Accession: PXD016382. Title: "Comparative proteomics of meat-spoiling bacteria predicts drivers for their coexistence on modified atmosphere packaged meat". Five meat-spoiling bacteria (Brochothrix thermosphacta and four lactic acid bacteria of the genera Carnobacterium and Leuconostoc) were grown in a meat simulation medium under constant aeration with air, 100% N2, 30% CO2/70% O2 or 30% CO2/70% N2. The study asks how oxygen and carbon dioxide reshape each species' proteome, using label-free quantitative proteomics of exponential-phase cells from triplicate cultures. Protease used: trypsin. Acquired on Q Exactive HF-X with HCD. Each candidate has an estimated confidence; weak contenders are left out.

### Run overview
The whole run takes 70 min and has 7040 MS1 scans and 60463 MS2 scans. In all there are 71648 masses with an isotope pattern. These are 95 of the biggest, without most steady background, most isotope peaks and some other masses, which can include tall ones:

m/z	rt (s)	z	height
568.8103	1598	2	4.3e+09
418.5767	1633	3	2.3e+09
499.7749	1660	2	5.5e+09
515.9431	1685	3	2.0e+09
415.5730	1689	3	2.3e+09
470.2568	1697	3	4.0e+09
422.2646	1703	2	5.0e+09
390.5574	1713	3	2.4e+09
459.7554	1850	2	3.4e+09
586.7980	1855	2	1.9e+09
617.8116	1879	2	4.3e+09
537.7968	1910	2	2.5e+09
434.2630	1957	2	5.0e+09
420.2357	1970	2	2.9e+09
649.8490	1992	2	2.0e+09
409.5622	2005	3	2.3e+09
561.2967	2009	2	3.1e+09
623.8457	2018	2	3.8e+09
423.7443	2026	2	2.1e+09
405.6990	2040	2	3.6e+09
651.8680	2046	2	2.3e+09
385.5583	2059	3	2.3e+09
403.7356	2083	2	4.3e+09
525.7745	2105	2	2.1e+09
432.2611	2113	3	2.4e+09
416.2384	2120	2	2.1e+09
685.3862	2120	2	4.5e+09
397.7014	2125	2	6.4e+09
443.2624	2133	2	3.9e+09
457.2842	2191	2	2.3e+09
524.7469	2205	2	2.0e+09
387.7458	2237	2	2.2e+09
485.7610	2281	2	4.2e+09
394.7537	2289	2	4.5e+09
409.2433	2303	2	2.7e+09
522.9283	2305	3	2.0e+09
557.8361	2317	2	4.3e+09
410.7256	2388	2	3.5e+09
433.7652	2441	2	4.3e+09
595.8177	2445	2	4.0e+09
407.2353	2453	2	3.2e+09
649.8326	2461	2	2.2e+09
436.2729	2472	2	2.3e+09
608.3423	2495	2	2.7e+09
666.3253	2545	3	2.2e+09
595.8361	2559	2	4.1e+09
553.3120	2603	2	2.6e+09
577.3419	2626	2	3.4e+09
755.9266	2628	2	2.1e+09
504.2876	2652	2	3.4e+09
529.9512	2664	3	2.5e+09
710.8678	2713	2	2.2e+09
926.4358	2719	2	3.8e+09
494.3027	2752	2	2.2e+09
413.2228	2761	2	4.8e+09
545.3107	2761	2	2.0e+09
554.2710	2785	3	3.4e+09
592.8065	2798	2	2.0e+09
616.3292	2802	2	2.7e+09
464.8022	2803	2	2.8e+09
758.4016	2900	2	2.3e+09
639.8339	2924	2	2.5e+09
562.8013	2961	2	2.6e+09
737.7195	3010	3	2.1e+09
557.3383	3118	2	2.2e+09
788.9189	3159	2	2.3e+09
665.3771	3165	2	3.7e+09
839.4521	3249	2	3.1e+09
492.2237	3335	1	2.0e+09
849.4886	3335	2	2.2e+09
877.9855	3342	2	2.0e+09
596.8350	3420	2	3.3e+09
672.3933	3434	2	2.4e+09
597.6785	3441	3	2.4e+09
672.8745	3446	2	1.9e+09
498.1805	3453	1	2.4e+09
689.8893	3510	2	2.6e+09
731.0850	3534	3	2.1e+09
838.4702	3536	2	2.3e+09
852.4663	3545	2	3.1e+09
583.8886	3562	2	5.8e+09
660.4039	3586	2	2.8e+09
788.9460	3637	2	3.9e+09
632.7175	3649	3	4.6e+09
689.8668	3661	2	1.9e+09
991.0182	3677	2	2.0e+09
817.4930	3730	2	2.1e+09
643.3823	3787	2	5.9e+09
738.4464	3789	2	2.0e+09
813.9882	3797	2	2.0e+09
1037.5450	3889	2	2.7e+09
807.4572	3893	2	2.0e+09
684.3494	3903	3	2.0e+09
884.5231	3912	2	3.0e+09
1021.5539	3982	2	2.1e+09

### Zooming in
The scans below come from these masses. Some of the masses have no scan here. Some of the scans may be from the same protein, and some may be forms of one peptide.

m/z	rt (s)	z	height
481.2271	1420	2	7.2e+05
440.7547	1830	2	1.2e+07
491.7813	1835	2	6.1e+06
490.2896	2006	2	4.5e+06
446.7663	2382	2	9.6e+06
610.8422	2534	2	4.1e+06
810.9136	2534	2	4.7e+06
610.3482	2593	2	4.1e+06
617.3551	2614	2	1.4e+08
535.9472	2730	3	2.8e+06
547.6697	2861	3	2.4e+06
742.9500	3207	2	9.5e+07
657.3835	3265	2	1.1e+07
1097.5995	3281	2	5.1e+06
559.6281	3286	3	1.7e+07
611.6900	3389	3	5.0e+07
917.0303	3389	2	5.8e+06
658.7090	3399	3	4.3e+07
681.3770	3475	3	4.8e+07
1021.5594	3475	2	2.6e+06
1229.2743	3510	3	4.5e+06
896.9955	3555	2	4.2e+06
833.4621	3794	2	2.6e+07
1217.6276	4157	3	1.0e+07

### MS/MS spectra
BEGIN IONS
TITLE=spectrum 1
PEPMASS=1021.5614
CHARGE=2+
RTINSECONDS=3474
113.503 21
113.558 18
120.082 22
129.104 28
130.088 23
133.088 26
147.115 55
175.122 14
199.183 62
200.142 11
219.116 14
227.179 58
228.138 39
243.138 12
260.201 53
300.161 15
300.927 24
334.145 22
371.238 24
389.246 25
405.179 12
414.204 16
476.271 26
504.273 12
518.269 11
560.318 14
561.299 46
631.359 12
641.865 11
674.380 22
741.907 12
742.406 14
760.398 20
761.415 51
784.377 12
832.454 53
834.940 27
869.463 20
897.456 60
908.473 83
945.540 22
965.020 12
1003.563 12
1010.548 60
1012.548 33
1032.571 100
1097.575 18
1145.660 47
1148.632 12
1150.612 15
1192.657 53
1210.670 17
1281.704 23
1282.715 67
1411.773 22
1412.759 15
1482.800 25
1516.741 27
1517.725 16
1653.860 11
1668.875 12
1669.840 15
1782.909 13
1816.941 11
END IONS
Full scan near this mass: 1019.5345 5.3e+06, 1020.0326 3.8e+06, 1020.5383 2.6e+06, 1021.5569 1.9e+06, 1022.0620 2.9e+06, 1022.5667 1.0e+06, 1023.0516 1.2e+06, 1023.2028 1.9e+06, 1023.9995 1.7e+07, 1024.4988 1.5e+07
Ranking: {"LIFGEAEHISIASLGDEIK": 0.99}
Protein: Aminotransferase (aspB, A0A1D2K806)
Identified fragments:
147.12	y1+
260.20	y2+
389.25	y3+
504.27	y4+
561.30	y5+
674.38	y6+
761.42	y7+
832.45	y8+
945.54	y9+
1032.57	y10+
1145.66	y11+
1282.72	y12+
641.87	y12++
1411.77	y13+
1482.80	y14+
741.91	y14++
1668.88	y16+
834.94	y16++
908.47	y17++
965.02	y18++
227.18	b2+
560.32	b5+
631.36	b6+
760.40	b7+
897.46	b8+
1010.55	b9+
1097.58	b10+
1210.67	b11+
1281.70	b12+
1653.86	b16+
1782.91	b17+
129.10	y1-H2O+
130.09	y1-NH3+
371.24	y3-H2O+
1192.66	b11-H2O+
199.18	a2+
869.46	a8+
1012.55	precursor-H2O++
243.14	EI internal
334.15	FGE internal
120.08	imm(F)
742.41	y14++ M+1

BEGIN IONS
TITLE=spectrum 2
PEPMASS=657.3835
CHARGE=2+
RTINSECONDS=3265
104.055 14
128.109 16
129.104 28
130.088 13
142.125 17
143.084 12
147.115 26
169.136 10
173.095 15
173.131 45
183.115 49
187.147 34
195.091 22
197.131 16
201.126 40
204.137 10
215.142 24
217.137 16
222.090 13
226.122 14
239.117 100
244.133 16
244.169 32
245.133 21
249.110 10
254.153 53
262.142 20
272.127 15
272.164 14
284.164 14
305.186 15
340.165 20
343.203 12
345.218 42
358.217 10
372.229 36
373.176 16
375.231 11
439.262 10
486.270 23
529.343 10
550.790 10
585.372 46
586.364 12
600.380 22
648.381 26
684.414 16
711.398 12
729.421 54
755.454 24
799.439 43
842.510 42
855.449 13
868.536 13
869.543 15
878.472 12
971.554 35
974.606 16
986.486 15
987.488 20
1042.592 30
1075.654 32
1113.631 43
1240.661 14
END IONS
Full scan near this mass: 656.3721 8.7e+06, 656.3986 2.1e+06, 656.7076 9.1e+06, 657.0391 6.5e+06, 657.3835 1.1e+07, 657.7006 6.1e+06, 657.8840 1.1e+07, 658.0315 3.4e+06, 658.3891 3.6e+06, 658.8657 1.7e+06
Ranking: {"VTAAEIEAAITPK": 0.90}
Protein: Aminotransferase (aspB, A0A1D2K806)
Identified fragments:
147.12	y1+
244.17	y2+
345.22	y3+
529.34	y5+
600.38	y6+
729.42	y7+
842.51	y8+
971.55	y9+
1042.59	y10+
1113.63	y11+
201.13	b2+
272.16	b3+
343.20	b4+
129.10	y1-H2O+
130.09	y1-NH3+
183.12	b2-H2O+
254.15	b3-H2O+
173.13	a2+
226.12	TAA-H2O internal
244.13	TAA internal
272.13	AAE internal
373.18	TAAE internal
Further peaks fit a co-eluting peptide: THTYLLPLLDK [z=2] - b2+ 239.12, y2+ 262.14, b3+ 340.17, y3+ 375.23, y5+ 585.37, y8+ 974.61, y9+ 1075.65

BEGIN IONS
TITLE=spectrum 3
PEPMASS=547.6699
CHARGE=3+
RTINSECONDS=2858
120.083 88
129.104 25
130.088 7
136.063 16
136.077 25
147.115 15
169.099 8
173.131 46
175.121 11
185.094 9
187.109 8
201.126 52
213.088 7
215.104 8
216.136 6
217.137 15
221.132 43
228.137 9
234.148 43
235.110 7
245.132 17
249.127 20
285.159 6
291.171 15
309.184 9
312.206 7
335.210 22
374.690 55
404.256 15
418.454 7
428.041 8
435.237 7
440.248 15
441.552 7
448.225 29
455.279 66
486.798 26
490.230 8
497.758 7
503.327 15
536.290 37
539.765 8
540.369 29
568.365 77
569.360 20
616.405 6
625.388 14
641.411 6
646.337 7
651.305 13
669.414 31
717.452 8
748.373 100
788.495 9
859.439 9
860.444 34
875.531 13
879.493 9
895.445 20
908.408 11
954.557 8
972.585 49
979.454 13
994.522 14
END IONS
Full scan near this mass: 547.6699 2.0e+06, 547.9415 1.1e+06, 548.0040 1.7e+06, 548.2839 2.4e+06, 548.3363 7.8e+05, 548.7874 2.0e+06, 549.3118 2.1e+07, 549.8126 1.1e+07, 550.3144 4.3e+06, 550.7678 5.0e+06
Ranking: {"RALNITPSATLVISGK": 0.98}
Protein: Aminotransferase (aspB, A0A1D2K806)
Identified fragments:
147.12	y1+
291.17	y3+
404.26	y4+
503.33	y5+
788.50	y8+
875.53	y9+
972.59	y10+
486.80	y10++
455.28	b4+
568.37	b5+
669.41	b6+
335.21	b6++
129.10	y1-H2O+
130.09	y1-NH3+
187.11	y2-NH3+
540.37	a5+

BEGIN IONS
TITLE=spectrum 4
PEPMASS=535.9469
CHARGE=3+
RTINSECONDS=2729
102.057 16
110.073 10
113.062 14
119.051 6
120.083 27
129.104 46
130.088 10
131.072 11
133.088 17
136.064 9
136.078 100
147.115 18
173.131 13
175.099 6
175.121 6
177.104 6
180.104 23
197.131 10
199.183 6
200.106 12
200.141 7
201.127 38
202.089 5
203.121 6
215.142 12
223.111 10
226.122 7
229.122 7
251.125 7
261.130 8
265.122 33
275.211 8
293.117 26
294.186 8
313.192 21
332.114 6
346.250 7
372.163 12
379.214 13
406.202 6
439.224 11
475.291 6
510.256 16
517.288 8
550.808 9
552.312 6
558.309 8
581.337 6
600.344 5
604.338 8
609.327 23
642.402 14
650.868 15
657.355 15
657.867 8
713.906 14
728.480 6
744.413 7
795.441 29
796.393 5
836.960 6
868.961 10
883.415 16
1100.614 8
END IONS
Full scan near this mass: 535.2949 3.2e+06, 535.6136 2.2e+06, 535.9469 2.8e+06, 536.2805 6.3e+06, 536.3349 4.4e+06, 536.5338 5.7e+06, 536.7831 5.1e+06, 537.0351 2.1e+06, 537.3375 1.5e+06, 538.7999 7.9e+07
Ranking: {"HQIMVISDEIYEK selected as M+1": 0.99}
Protein: Aminotransferase (aspB, A0A1D2K806)
Identified fragments:
147.12	y1+
439.22	y3+
552.31	y4+
883.42	y7+
379.21	b3+
510.26	b4+
609.33	b5+
129.10	y1-H2O+
130.09	y1-NH3+
332.11	SDE internal
406.20	EIY internal
102.06	imm(E)
110.07	imm(H)
136.08	imm(Y)

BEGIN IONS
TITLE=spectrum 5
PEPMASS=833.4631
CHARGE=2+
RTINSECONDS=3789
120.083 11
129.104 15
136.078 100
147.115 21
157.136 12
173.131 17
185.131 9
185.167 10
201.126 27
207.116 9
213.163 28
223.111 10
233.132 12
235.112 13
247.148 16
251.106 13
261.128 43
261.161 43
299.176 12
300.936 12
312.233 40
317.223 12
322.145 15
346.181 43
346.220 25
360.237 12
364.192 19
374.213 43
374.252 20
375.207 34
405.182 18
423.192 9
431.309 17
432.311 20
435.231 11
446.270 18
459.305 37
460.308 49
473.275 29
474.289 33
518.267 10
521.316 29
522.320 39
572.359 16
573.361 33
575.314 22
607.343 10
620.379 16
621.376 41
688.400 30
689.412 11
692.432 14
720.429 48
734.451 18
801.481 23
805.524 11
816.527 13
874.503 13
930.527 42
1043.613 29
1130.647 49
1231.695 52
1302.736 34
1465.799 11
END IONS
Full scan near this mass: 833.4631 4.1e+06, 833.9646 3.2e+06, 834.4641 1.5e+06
Ranking: {"ISYATSLELLEEAVK": 0.99}
Protein: Aminotransferase (aspB, A0A1D2K806)
Identified fragments:
147.12	y1+
317.22	y3+
446.27	y4+
575.31	y5+
688.40	y6+
801.48	y7+
930.53	y8+
1043.61	y9+
1130.65	y10+
1231.70	y11+
1302.74	y12+
1465.80	y13+
201.13	b2+
364.19	b3+
435.23	b4+
129.10	y1-H2O+
607.34	y11-H2O++
346.18	b3-H2O+
518.27	b5-H2O+
173.13	a2+
322.15	SYA internal
423.19	SYAT internal
136.08	imm(Y)

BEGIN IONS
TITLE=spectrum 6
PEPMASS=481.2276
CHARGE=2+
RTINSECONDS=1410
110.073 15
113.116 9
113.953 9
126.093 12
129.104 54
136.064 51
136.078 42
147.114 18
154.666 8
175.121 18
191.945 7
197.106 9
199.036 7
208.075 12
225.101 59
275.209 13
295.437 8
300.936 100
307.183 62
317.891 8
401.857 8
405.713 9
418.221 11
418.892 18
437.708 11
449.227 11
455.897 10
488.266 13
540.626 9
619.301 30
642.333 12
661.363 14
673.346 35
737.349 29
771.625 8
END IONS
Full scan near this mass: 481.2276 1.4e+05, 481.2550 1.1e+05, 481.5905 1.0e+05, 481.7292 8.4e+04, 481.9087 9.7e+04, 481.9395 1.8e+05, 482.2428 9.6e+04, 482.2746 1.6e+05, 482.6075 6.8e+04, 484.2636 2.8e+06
Ranking: {"SHAM(ox)TGWR": 0.98}
Protein: Aminotransferase (aspB, A0A1D2K806)
Identified fragments:
175.12	y1+
418.22	y3+
737.35	y6+
437.71	y7++
225.10	b2+
673.35	y6-CH4SO+
197.11	a2+
449.23	precursor-CH4SO++
110.07	imm(H)

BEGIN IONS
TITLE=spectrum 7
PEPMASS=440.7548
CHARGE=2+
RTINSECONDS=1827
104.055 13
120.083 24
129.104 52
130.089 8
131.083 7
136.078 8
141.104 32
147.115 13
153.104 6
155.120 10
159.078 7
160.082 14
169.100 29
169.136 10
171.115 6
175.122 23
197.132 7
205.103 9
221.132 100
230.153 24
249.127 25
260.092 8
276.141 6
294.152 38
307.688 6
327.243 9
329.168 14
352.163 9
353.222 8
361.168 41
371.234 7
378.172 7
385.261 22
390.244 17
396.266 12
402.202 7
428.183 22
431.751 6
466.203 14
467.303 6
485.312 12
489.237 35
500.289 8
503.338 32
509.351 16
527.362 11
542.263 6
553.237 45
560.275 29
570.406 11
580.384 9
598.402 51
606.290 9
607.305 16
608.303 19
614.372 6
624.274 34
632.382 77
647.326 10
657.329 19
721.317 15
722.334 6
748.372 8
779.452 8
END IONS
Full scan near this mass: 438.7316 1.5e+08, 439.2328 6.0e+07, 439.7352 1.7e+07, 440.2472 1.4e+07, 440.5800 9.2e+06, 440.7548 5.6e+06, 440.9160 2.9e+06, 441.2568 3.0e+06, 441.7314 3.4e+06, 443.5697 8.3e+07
Ranking: {"TFELSKR": 0.98}
Protein: Aminotransferase (aspB, A0A1D2K806)
Identified fragments:
175.12	y1+
503.34	y4+
632.38	y5+
779.45	y6+
249.13	b2+
378.17	b3+
614.37	y5-H2O+
307.69	y5-H2O++
560.28	b5-H2O+
221.13	a2+
431.75	precursor-H2O++
120.08	imm(F)
Further peaks fit a co-eluting peptide: KVVISAPASGDM(ox)K [z=3] - y1+ 147.12, y2+ 294.15, b3+ 327.24, y4+ 466.20, b5+ 527.36, y5+ 553.24, b6+ 598.40, y6+ 624.27

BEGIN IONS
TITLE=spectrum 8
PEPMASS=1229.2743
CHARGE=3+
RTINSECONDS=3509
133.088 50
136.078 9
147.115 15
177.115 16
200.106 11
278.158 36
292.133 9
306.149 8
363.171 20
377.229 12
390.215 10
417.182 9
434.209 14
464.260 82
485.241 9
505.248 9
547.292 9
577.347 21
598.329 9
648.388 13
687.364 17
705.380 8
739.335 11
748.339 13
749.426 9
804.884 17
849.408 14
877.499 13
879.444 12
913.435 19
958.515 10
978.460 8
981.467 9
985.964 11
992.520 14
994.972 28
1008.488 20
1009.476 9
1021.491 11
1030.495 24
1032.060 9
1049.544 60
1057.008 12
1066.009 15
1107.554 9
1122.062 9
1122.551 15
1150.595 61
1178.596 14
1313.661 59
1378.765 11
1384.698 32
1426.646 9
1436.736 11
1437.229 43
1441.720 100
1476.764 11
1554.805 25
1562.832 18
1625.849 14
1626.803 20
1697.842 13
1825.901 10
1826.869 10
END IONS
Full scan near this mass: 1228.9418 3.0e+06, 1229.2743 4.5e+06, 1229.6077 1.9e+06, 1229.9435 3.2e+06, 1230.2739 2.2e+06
Ranking: {"AMTELN(deam)GHATSNPTSIAQYAALGAYTGDQTAISVMK selected as M+1": 0.65, "AMTELNGHATSN(deam)PTSIAQYAALGAYTGDQTAISVMK selected as M+1": 0.20}
Protein: Aminotransferase (aspB, A0A1D2K806)
Identified fragments for the leading candidate:
147.12	y1+
278.16	y2+
377.23	y3+
464.26	y4+
577.35	y5+
648.39	y6+
749.43	y7+
877.50	y8+
992.52	y9+
1049.54	y10+
1150.60	y11+
1313.66	y12+
1384.70	y13+
1441.72	y14+
1554.81	y15+
1625.85	y16+
1426.65	b14+
849.41	b17++
913.44	b18++
994.97	b19++
1030.50	b20++
1066.01	b21++
1122.55	b22++
748.34	b15-H2O++
804.88	b16-H2O++
985.96	b19-H2O++
1021.49	b20-H2O++
1057.01	b21-H2O++
200.11	AQ internal
292.13	QY internal
306.15	YAA internal
363.17	AQY internal
434.21	AQYA internal
598.33	PTSIAQ internal
136.08	imm(Y)

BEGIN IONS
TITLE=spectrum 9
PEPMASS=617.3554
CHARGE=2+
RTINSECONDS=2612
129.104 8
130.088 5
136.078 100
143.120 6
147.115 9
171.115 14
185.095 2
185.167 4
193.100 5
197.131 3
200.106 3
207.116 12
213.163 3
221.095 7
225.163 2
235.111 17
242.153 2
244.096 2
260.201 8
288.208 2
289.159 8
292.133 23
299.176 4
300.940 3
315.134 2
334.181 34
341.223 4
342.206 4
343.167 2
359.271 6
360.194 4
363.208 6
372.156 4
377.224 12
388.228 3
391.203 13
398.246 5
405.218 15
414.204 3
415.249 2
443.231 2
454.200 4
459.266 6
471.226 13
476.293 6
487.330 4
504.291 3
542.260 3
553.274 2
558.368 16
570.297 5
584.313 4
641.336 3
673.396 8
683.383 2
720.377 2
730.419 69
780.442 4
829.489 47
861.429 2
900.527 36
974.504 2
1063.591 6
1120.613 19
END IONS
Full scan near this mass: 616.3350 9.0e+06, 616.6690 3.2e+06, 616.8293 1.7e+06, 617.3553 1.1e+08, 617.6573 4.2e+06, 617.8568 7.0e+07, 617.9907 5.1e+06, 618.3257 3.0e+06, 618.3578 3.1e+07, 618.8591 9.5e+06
Ranking: {"IGYAVGDAQVIK": 0.99}
Protein: Aminotransferase (aspB, A0A1D2K806)
Identified fragments:
147.12	y1+
260.20	y2+
359.27	y3+
487.33	y4+
558.37	y5+
673.40	y6+
730.42	y7+
829.49	y8+
415.25	y8++
900.53	y9+
1063.59	y10+
1120.61	y11+
171.12	b2+
334.18	b3+
405.22	b4+
504.29	b5+
974.50	b10+
129.10	y1-H2O+
130.09	y1-NH3+
143.12	a2+
377.22	a4+
476.29	a5+
185.17	VI-CO internal
193.10	GY-CO internal
200.11	AQ internal
207.12	YA-CO internal
213.16	VI internal
221.10	GY internal
235.11	YA internal
244.10	GDA internal
292.13	GYA internal
299.18	AQV internal
315.13	DAQ internal
341.22	QVI internal
343.17	AVGD internal
372.16	GDAQ internal
391.20	GYAV internal
414.20	DAQV internal
136.08	imm(Y)

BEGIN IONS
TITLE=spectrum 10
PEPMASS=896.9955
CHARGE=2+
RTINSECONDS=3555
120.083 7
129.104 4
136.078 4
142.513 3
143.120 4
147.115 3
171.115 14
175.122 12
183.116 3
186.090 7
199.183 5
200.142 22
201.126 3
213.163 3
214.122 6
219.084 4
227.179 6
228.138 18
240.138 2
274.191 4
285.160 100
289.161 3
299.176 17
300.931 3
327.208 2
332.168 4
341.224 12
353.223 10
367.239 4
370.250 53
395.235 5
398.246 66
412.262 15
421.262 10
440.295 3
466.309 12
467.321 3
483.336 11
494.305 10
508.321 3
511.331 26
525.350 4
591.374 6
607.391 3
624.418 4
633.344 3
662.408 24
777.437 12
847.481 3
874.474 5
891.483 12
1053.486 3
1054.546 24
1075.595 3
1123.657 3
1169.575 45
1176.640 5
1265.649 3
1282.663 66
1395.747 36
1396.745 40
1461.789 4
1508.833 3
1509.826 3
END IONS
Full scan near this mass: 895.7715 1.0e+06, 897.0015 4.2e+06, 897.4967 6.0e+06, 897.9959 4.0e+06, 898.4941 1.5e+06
Ranking: {"VANIIIDYNDAGLFVR": 0.99}
Protein: DUF779 domain-containing protein (BTBSAS_160029, A0A1D2LQ05)
Identified fragments:
175.12	y1+
274.19	y2+
421.26	y3+
591.37	y5+
662.41	y6+
777.44	y7+
891.48	y8+
1054.55	y9+
1169.58	y10+
1282.66	y11+
1395.75	y12+
1508.83	y13+
171.12	b2+
285.16	b3+
398.25	b4+
511.33	b5+
624.42	b6+
494.31	b5-NH3+
607.39	b6-NH3+
143.12	a2+
370.25	a4+
483.34	a5+
186.09	AN internal
199.18	II-CO internal
200.14	NI-CO internal
227.18	II internal
228.14	NI internal
299.18	ANI internal
341.22	NII internal
412.26	ANII internal
120.08	imm(F)
136.08	imm(Y)
1396.75	y12+ M+1
1509.83	y13+ M+1

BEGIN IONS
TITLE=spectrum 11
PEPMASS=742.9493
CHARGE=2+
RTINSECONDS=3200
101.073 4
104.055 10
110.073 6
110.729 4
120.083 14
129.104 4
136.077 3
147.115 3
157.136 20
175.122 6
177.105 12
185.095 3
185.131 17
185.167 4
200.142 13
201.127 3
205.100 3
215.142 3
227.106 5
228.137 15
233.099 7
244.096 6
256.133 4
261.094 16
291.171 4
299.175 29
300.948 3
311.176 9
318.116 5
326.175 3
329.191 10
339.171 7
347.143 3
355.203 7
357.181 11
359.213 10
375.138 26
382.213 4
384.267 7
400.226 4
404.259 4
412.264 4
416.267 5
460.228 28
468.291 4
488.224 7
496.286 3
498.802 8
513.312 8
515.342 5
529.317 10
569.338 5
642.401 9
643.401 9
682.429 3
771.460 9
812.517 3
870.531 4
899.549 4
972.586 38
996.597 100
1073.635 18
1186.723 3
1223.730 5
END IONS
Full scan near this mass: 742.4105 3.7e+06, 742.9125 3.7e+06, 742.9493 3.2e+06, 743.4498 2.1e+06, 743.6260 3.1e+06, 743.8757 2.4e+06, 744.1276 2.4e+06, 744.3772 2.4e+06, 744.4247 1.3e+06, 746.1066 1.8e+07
Relative to scan 3, this peptide measures about 156.10 Da lighter. Recurring here: that scan's y1+, y3+, y4+ and y10+. Moved by the same mass: scan 3's b4+ to 299.18 (b3+ here), b5+ to 412.26 (b4+ here), b6+ to 513.31 (b5+ here).
Ranking: {"ALNITPSATLVISGK": 0.90}
Protein: Aminotransferase (aspB, A0A1D2K806)
Identified fragments:
147.12	y1+
291.17	y3+
404.26	y4+
972.59	y10+
1073.64	y11+
1186.72	y12+
185.13	b2+
299.18	b3+
412.26	b4+
513.31	b5+
129.10	y1-H2O+
496.29	b5-NH3+
157.14	a2+
384.27	a4+
256.13	PSA internal
357.18	TPSA internal
569.34	PSATLV internal

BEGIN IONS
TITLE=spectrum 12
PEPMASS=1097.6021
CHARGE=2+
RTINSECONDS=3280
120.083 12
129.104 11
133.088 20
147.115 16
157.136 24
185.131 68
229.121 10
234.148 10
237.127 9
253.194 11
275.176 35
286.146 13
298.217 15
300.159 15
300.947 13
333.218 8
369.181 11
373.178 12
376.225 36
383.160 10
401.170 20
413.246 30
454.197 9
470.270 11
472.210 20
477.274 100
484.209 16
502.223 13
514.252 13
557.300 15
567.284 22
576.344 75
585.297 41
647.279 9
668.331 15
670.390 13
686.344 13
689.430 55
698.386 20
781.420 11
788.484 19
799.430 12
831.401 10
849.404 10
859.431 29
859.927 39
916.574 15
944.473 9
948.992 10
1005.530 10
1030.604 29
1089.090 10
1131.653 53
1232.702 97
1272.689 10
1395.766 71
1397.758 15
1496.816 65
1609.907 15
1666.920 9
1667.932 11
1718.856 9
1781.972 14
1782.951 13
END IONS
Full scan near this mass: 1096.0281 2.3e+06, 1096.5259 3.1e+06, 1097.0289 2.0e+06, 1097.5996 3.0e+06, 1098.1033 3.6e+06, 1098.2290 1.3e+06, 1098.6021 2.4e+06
Ranking: {"LAIDN(deam)GLTYTTNQVIVTTGAK": 0.98}
Protein: Aminotransferase (aspB, A0A1D2K806)
Identified fragments:
147.12	y1+
275.18	y3+
376.23	y4+
477.27	y5+
576.34	y6+
689.43	y7+
1030.60	y10+
1131.65	y11+
1232.70	y12+
1395.77	y13+
1496.82	y14+
1609.91	y15+
1666.92	y16+
948.99	y18++
1005.53	y19++
185.13	b2+
298.22	b3+
413.25	b4+
585.30	b6+
698.39	b7+
799.43	b8+
129.10	y1-H2O+
567.28	b6-H2O+
781.42	b8-H2O+
157.14	a2+
557.30	a6+
670.39	a7+
1089.09	precursor-NH3++
229.12	ID internal
286.15	N(deam)GL internal
300.16	AID internal
401.17	IDN(deam)G internal
1667.93	y16+ M+1

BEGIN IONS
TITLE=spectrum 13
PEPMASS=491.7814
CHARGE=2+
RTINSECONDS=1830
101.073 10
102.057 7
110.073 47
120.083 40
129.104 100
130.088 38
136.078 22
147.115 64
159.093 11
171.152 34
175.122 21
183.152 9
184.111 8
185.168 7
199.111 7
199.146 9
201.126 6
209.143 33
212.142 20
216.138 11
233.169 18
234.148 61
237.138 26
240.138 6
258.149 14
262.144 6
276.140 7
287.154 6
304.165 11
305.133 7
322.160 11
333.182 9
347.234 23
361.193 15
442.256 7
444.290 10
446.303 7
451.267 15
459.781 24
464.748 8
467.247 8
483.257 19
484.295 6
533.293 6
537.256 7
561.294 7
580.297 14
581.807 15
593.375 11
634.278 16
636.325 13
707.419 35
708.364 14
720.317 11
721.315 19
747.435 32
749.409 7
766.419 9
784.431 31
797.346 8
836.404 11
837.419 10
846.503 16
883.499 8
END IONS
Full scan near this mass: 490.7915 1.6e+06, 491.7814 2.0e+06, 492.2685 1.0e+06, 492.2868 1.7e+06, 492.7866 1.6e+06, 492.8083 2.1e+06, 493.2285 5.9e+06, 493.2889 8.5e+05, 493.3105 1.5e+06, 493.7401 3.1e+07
Ranking: {"M(ox)KNFVISK": 0.99}
Protein: Aminotransferase (aspB, A0A1D2K806)
Identified fragments:
147.12	y1+
234.15	y2+
347.23	y3+
446.30	y4+
593.38	y5+
707.42	y6+
276.14	b2+
537.26	b4+
636.33	b5+
749.41	b6+
129.10	y1-H2O+
130.09	y1-NH3+
216.14	y2-H2O+
212.14	b2-CH4SO+
459.78	precursor-CH4SO++
361.19	NFV internal
120.08	imm(F)

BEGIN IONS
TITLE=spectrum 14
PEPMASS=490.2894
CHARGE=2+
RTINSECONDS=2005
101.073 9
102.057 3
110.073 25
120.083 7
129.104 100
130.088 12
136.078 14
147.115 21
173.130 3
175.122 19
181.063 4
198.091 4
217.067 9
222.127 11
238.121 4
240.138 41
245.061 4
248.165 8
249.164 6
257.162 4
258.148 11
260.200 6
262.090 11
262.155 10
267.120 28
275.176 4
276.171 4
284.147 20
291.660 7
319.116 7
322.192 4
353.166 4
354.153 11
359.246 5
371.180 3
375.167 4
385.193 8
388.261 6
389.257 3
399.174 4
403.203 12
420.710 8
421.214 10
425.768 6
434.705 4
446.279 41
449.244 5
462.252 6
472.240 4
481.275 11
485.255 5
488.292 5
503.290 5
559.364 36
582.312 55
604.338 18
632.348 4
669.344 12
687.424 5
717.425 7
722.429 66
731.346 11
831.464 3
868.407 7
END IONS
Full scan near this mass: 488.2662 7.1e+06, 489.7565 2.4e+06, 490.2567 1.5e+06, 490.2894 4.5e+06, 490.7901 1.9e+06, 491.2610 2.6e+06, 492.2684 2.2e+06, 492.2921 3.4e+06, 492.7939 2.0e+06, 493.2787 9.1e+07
Ranking: {"EKYISALR": 0.99}
Protein: Trep_Strep domain-containing protein (CNY62_03170, A0A291KE14)
Identified fragments:
175.12	y1+
359.25	y3+
446.28	y4+
559.36	y5+
722.43	y6+
425.77	y7++
258.15	b2+
421.21	b3+
240.14	b2-H2O+
403.20	b3-H2O+
102.06	a1+
136.08	imm(Y)
Further peaks fit a co-eluting peptide: M(ox)NLTDLQK [z=2] - y1+ 147.12, b2+ 262.09, y2+ 275.18, y3+ 388.26, y4+ 503.29, y5+ 604.34, y6+ 717.43, y7+ 831.46

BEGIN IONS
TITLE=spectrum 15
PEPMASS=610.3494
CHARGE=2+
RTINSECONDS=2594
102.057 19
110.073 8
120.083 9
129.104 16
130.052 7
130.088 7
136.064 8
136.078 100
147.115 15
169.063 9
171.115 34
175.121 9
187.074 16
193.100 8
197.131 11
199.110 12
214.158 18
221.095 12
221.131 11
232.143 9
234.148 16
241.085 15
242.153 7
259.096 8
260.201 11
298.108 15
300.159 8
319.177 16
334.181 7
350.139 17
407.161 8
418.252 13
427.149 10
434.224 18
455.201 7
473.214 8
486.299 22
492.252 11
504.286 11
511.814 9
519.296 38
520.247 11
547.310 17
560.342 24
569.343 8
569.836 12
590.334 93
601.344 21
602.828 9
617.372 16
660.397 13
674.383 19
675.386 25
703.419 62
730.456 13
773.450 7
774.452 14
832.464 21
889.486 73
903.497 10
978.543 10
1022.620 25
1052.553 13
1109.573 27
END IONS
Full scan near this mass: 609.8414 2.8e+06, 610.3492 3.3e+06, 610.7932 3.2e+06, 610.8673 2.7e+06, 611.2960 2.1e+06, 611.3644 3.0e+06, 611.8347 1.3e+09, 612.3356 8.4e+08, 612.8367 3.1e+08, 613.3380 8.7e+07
Ranking: {"QLTM(ox)IINGVSK": 0.90}
Protein: Aminotransferase (aspB, A0A1D2K806)
Identified fragments:
147.12	y1+
234.15	y2+
504.29	y5+
617.37	y6+
730.46	y7+
978.54	y9+
242.15	b2+
129.10	y1-H2O+
130.09	y1-NH3+
473.21	b4-NH3+
214.16	a2+
601.34	precursor-H2O++

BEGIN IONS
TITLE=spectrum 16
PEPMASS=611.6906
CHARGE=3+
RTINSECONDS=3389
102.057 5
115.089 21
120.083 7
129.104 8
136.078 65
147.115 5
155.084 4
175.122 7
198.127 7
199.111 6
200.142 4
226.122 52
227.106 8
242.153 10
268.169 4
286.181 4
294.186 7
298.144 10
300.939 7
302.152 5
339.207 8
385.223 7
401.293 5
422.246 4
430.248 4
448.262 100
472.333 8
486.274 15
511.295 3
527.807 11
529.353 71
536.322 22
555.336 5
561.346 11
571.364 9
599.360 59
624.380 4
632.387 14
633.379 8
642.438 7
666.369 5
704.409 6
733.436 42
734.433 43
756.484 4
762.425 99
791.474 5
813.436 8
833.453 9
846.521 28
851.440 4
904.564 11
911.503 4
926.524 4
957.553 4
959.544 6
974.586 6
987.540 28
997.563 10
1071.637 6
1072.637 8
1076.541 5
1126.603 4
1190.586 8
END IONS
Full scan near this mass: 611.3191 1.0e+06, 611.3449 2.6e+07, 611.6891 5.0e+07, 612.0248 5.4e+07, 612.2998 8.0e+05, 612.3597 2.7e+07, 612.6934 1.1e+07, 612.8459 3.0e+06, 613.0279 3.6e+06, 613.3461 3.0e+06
Ranking: {"RLDTIYPQITAIPGFK": 0.99}
Protein: Aminotransferase (aspB, A0A1D2K806)
Identified fragments:
147.12	y1+
294.19	y2+
448.26	y4+
561.35	y5+
632.39	y6+
733.44	y7+
846.52	y8+
974.59	y9+
1071.64	y10+
536.32	y10++
385.22	b3+
486.27	b4+
599.36	b5+
762.43	b6+
430.25	b7++
987.54	b8+
129.10	y1-H2O+
957.55	y9-NH3+
527.81	y10-NH3++
571.36	a5+
734.43	a6+
959.54	a8+
155.08	PG internal
198.13	PQ-CO internal
226.12	PQ internal
242.15	QI internal
268.17	IPG internal
286.18	ITA internal
302.15	PGF internal
339.21	PQI internal
511.30	PQITA internal
624.38	PQITAI internal
120.08	imm(F)
136.08	imm(Y)
1072.64	y10+ M+1
Further peaks fit a co-eluting peptide: KLLDYAEAGDNIGALLR [z=3] - y1+ 175.12, y3+ 401.29, y4+ 472.33, y5+ 529.35, y6+ 642.44, b6+ 704.41, y7+ 756.48, b7+ 833.45, b10+ 1076.54, b11+ 1190.59

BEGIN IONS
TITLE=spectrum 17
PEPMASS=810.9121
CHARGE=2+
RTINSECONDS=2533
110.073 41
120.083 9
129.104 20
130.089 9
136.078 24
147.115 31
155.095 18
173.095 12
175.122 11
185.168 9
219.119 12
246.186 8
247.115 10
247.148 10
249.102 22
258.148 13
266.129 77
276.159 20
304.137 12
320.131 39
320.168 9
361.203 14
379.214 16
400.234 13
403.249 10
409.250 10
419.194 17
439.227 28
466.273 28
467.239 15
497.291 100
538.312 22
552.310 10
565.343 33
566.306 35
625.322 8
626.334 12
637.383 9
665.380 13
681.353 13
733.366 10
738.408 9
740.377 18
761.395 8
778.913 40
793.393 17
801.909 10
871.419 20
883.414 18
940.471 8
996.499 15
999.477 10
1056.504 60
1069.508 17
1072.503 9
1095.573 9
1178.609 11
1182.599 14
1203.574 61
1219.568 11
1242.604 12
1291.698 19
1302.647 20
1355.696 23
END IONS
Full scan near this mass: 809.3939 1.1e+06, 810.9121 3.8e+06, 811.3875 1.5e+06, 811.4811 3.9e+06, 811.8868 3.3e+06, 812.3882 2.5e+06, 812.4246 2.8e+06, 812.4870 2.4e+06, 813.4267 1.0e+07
Ranking: {"HQIM(ox)VISDEIYEK": 0.99}
Protein: Aminotransferase (aspB, A0A1D2K806)
Identified fragments:
147.12	y1+
276.16	y2+
439.23	y3+
552.31	y4+
681.35	y5+
883.41	y7+
996.50	y8+
1095.57	y9+
1242.60	y10+
1355.70	y11+
266.13	b2+
379.21	b3+
625.32	b5+
738.41	b6+
940.47	b8+
1069.51	b9+
1182.60	b10+
129.10	y1-H2O+
130.09	y1-NH3+
258.15	y2-H2O+
1178.61	y10-CH4SO+
1291.70	y11-CH4SO+
249.10	b2-NH3+
361.20	b3-H2O+
778.91	precursor-CH4SO++
801.91	precursor-H2O++
110.07	imm(H)
136.08	imm(Y)
Further peaks fit a co-eluting peptide: TAM(ox)VFGQMNEPPGAR [z=2] - b2+ 173.10, y1+ 175.12, b3+ 320.13, y4+ 400.23, y5+ 497.29, y6+ 626.33, y7+ 740.38, y8+ 871.42, y9+ 999.48, y10+ 1056.50, y11+ 1203.57, y12+ 1302.65

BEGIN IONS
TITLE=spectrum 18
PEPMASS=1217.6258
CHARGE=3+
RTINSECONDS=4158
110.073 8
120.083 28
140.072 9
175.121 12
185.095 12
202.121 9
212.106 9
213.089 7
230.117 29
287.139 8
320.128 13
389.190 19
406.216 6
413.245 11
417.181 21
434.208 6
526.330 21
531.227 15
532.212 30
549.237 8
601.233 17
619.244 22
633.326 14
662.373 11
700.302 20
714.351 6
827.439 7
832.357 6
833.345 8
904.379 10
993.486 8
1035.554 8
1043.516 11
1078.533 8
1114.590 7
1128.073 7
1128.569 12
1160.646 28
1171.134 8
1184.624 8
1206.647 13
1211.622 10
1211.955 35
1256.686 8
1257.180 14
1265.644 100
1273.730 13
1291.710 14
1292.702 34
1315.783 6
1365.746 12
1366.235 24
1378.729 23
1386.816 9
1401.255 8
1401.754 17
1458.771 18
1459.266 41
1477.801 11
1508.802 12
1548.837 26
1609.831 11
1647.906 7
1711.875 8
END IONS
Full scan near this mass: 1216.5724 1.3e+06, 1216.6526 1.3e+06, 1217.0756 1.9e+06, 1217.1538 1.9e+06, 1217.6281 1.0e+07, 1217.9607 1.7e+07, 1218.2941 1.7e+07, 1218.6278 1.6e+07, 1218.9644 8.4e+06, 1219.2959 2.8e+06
Ranking: {"QTGFDSVDAFATALLEEAHVAVIPGSGFGTPNYIR": 0.90}
Protein: Aminotransferase (aspB, A0A1D2K806)
Identified fragments:
175.12	y1+
662.37	y5+
1265.64	y12+
633.33	y12++
1378.73	y13+
1477.80	y14+
1548.84	y15+
1647.91	y16+
1256.69	y24++
1365.75	y26++
1401.26	y27++
1458.77	y28++
230.12	b2+
287.14	b3+
434.21	b4+
549.24	b5+
212.11	b2-H2O+
213.09	b2-NH3+
417.18	b4-NH3+
531.23	b5-H2O+
532.21	b5-NH3+
619.24	b6-NH3+
832.36	b8-H2O+
833.35	b8-NH3+
904.38	b9-NH3+
993.49	b19-H2O++
1078.53	b21-H2O++
1128.07	b22-H2O++
1128.57	b22-NH3++
202.12	a2+
406.22	a4+
1211.62	precursor-H2O+++
1211.96	precursor-NH3+++
320.13	GFD internal
110.07	imm(H)
120.08	imm(F)
1257.18	y24++ M+1
1401.75	y27++ M+1
1459.27	y28++ M+1

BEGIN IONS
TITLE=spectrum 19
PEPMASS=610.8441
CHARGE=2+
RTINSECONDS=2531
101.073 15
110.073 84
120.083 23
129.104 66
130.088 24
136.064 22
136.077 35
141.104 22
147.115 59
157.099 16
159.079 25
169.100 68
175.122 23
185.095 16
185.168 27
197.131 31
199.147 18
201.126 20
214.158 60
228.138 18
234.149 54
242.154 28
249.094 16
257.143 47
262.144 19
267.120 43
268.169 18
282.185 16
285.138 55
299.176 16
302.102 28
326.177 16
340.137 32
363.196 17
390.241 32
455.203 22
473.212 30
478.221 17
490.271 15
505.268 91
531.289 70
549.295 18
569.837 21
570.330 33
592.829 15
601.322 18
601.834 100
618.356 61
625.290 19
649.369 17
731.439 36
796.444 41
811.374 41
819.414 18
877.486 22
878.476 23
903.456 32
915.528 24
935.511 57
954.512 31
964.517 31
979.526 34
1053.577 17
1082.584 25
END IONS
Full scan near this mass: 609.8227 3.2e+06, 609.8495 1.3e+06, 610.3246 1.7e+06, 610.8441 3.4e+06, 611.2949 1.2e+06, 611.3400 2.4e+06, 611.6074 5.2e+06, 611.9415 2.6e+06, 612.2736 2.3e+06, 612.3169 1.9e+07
Relative to scan 15, this peptide measures about 0.99 Da heavier. Shared peaks include scan 15's b2+, y1+ and y2+. Shifted by that mass: that scan's y5+ to 505.27, y6+ to 618.36, y7+ to 731.44, y9+ to 979.53.
Ranking: {"QLTM(ox)IIN(deam)GVSK": 0.99}
Protein: Aminotransferase (aspB, A0A1D2K806)
Identified fragments:
147.12	y1+
234.15	y2+
390.24	y4+
505.27	y5+
618.36	y6+
731.44	y7+
878.48	y8+
979.53	y9+
490.27	y9++
242.15	b2+
129.10	y1-H2O+
130.09	y1-NH3+
915.53	y9-CH4SO+
326.18	b3-NH3+
473.21	b4-NH3+
101.07	a1+
214.16	a2+
601.83	precursor-H2O++

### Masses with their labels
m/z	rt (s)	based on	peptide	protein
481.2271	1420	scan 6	SHAM(ox)TGWR	aspB
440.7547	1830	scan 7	TFELSKR	aspB
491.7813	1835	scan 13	M(ox)KNFVISK	aspB
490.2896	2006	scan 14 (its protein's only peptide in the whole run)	EKYISALR	Trep_Strep domain-containing protein (A0A291KE14) (rests on one peptide)
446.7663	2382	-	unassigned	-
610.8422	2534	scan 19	QLTM(ox)IIN(deam)GVSK	aspB
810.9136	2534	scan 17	HQIM(ox)VISDEIYEK	aspB
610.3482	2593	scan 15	QLTM(ox)IINGVSK	aspB
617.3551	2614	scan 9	IGYAVGDAQVIK	aspB
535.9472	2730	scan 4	HQIMVISDEIYEK selected as M+1	aspB
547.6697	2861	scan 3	RALNITPSATLVISGK	aspB
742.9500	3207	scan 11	ALNITPSATLVISGK	aspB
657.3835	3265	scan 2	VTAAEIEAAITPK	aspB
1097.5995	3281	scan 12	LAIDN(deam)GLTYTTNQVIVTTGAK	aspB
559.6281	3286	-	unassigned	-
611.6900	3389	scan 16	RLDTIYPQITAIPGFK	aspB
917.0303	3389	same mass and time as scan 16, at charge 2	RLDTIYPQITAIPGFK	aspB
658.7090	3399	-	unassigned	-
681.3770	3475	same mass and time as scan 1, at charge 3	LIFGEAEHISIASLGDEIK	aspB
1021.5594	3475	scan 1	LIFGEAEHISIASLGDEIK	aspB
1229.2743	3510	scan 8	AMTELN(deam)GHATSNPTSIAQYAALGAYTGDQTAISVMK selected as M+1 (uncertain)	aspB
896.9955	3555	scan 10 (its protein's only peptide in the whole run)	VANIIIDYNDAGLFVR	DUF779 domain-containing protein (A0A1D2LQ05) (rests on one peptide)
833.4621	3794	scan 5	ISYATSLELLEEAVK	aspB
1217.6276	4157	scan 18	QTGFDSVDAFATALLEEAHVAVIPGSGFGTPNYIR	aspB

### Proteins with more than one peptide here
- Scans 1, 2, 3, 4, 5, 6, 7, 8, 9, 11, 12, 13, 15, 16, 17, 18 and 19: 15 peptides of Aminotransferase (aspB, A0A1D2K806). These scans cover residues 2-23, 82-102, 153-165, 197-295, 301-316, 336-385 and 387-394 of its 396 residues.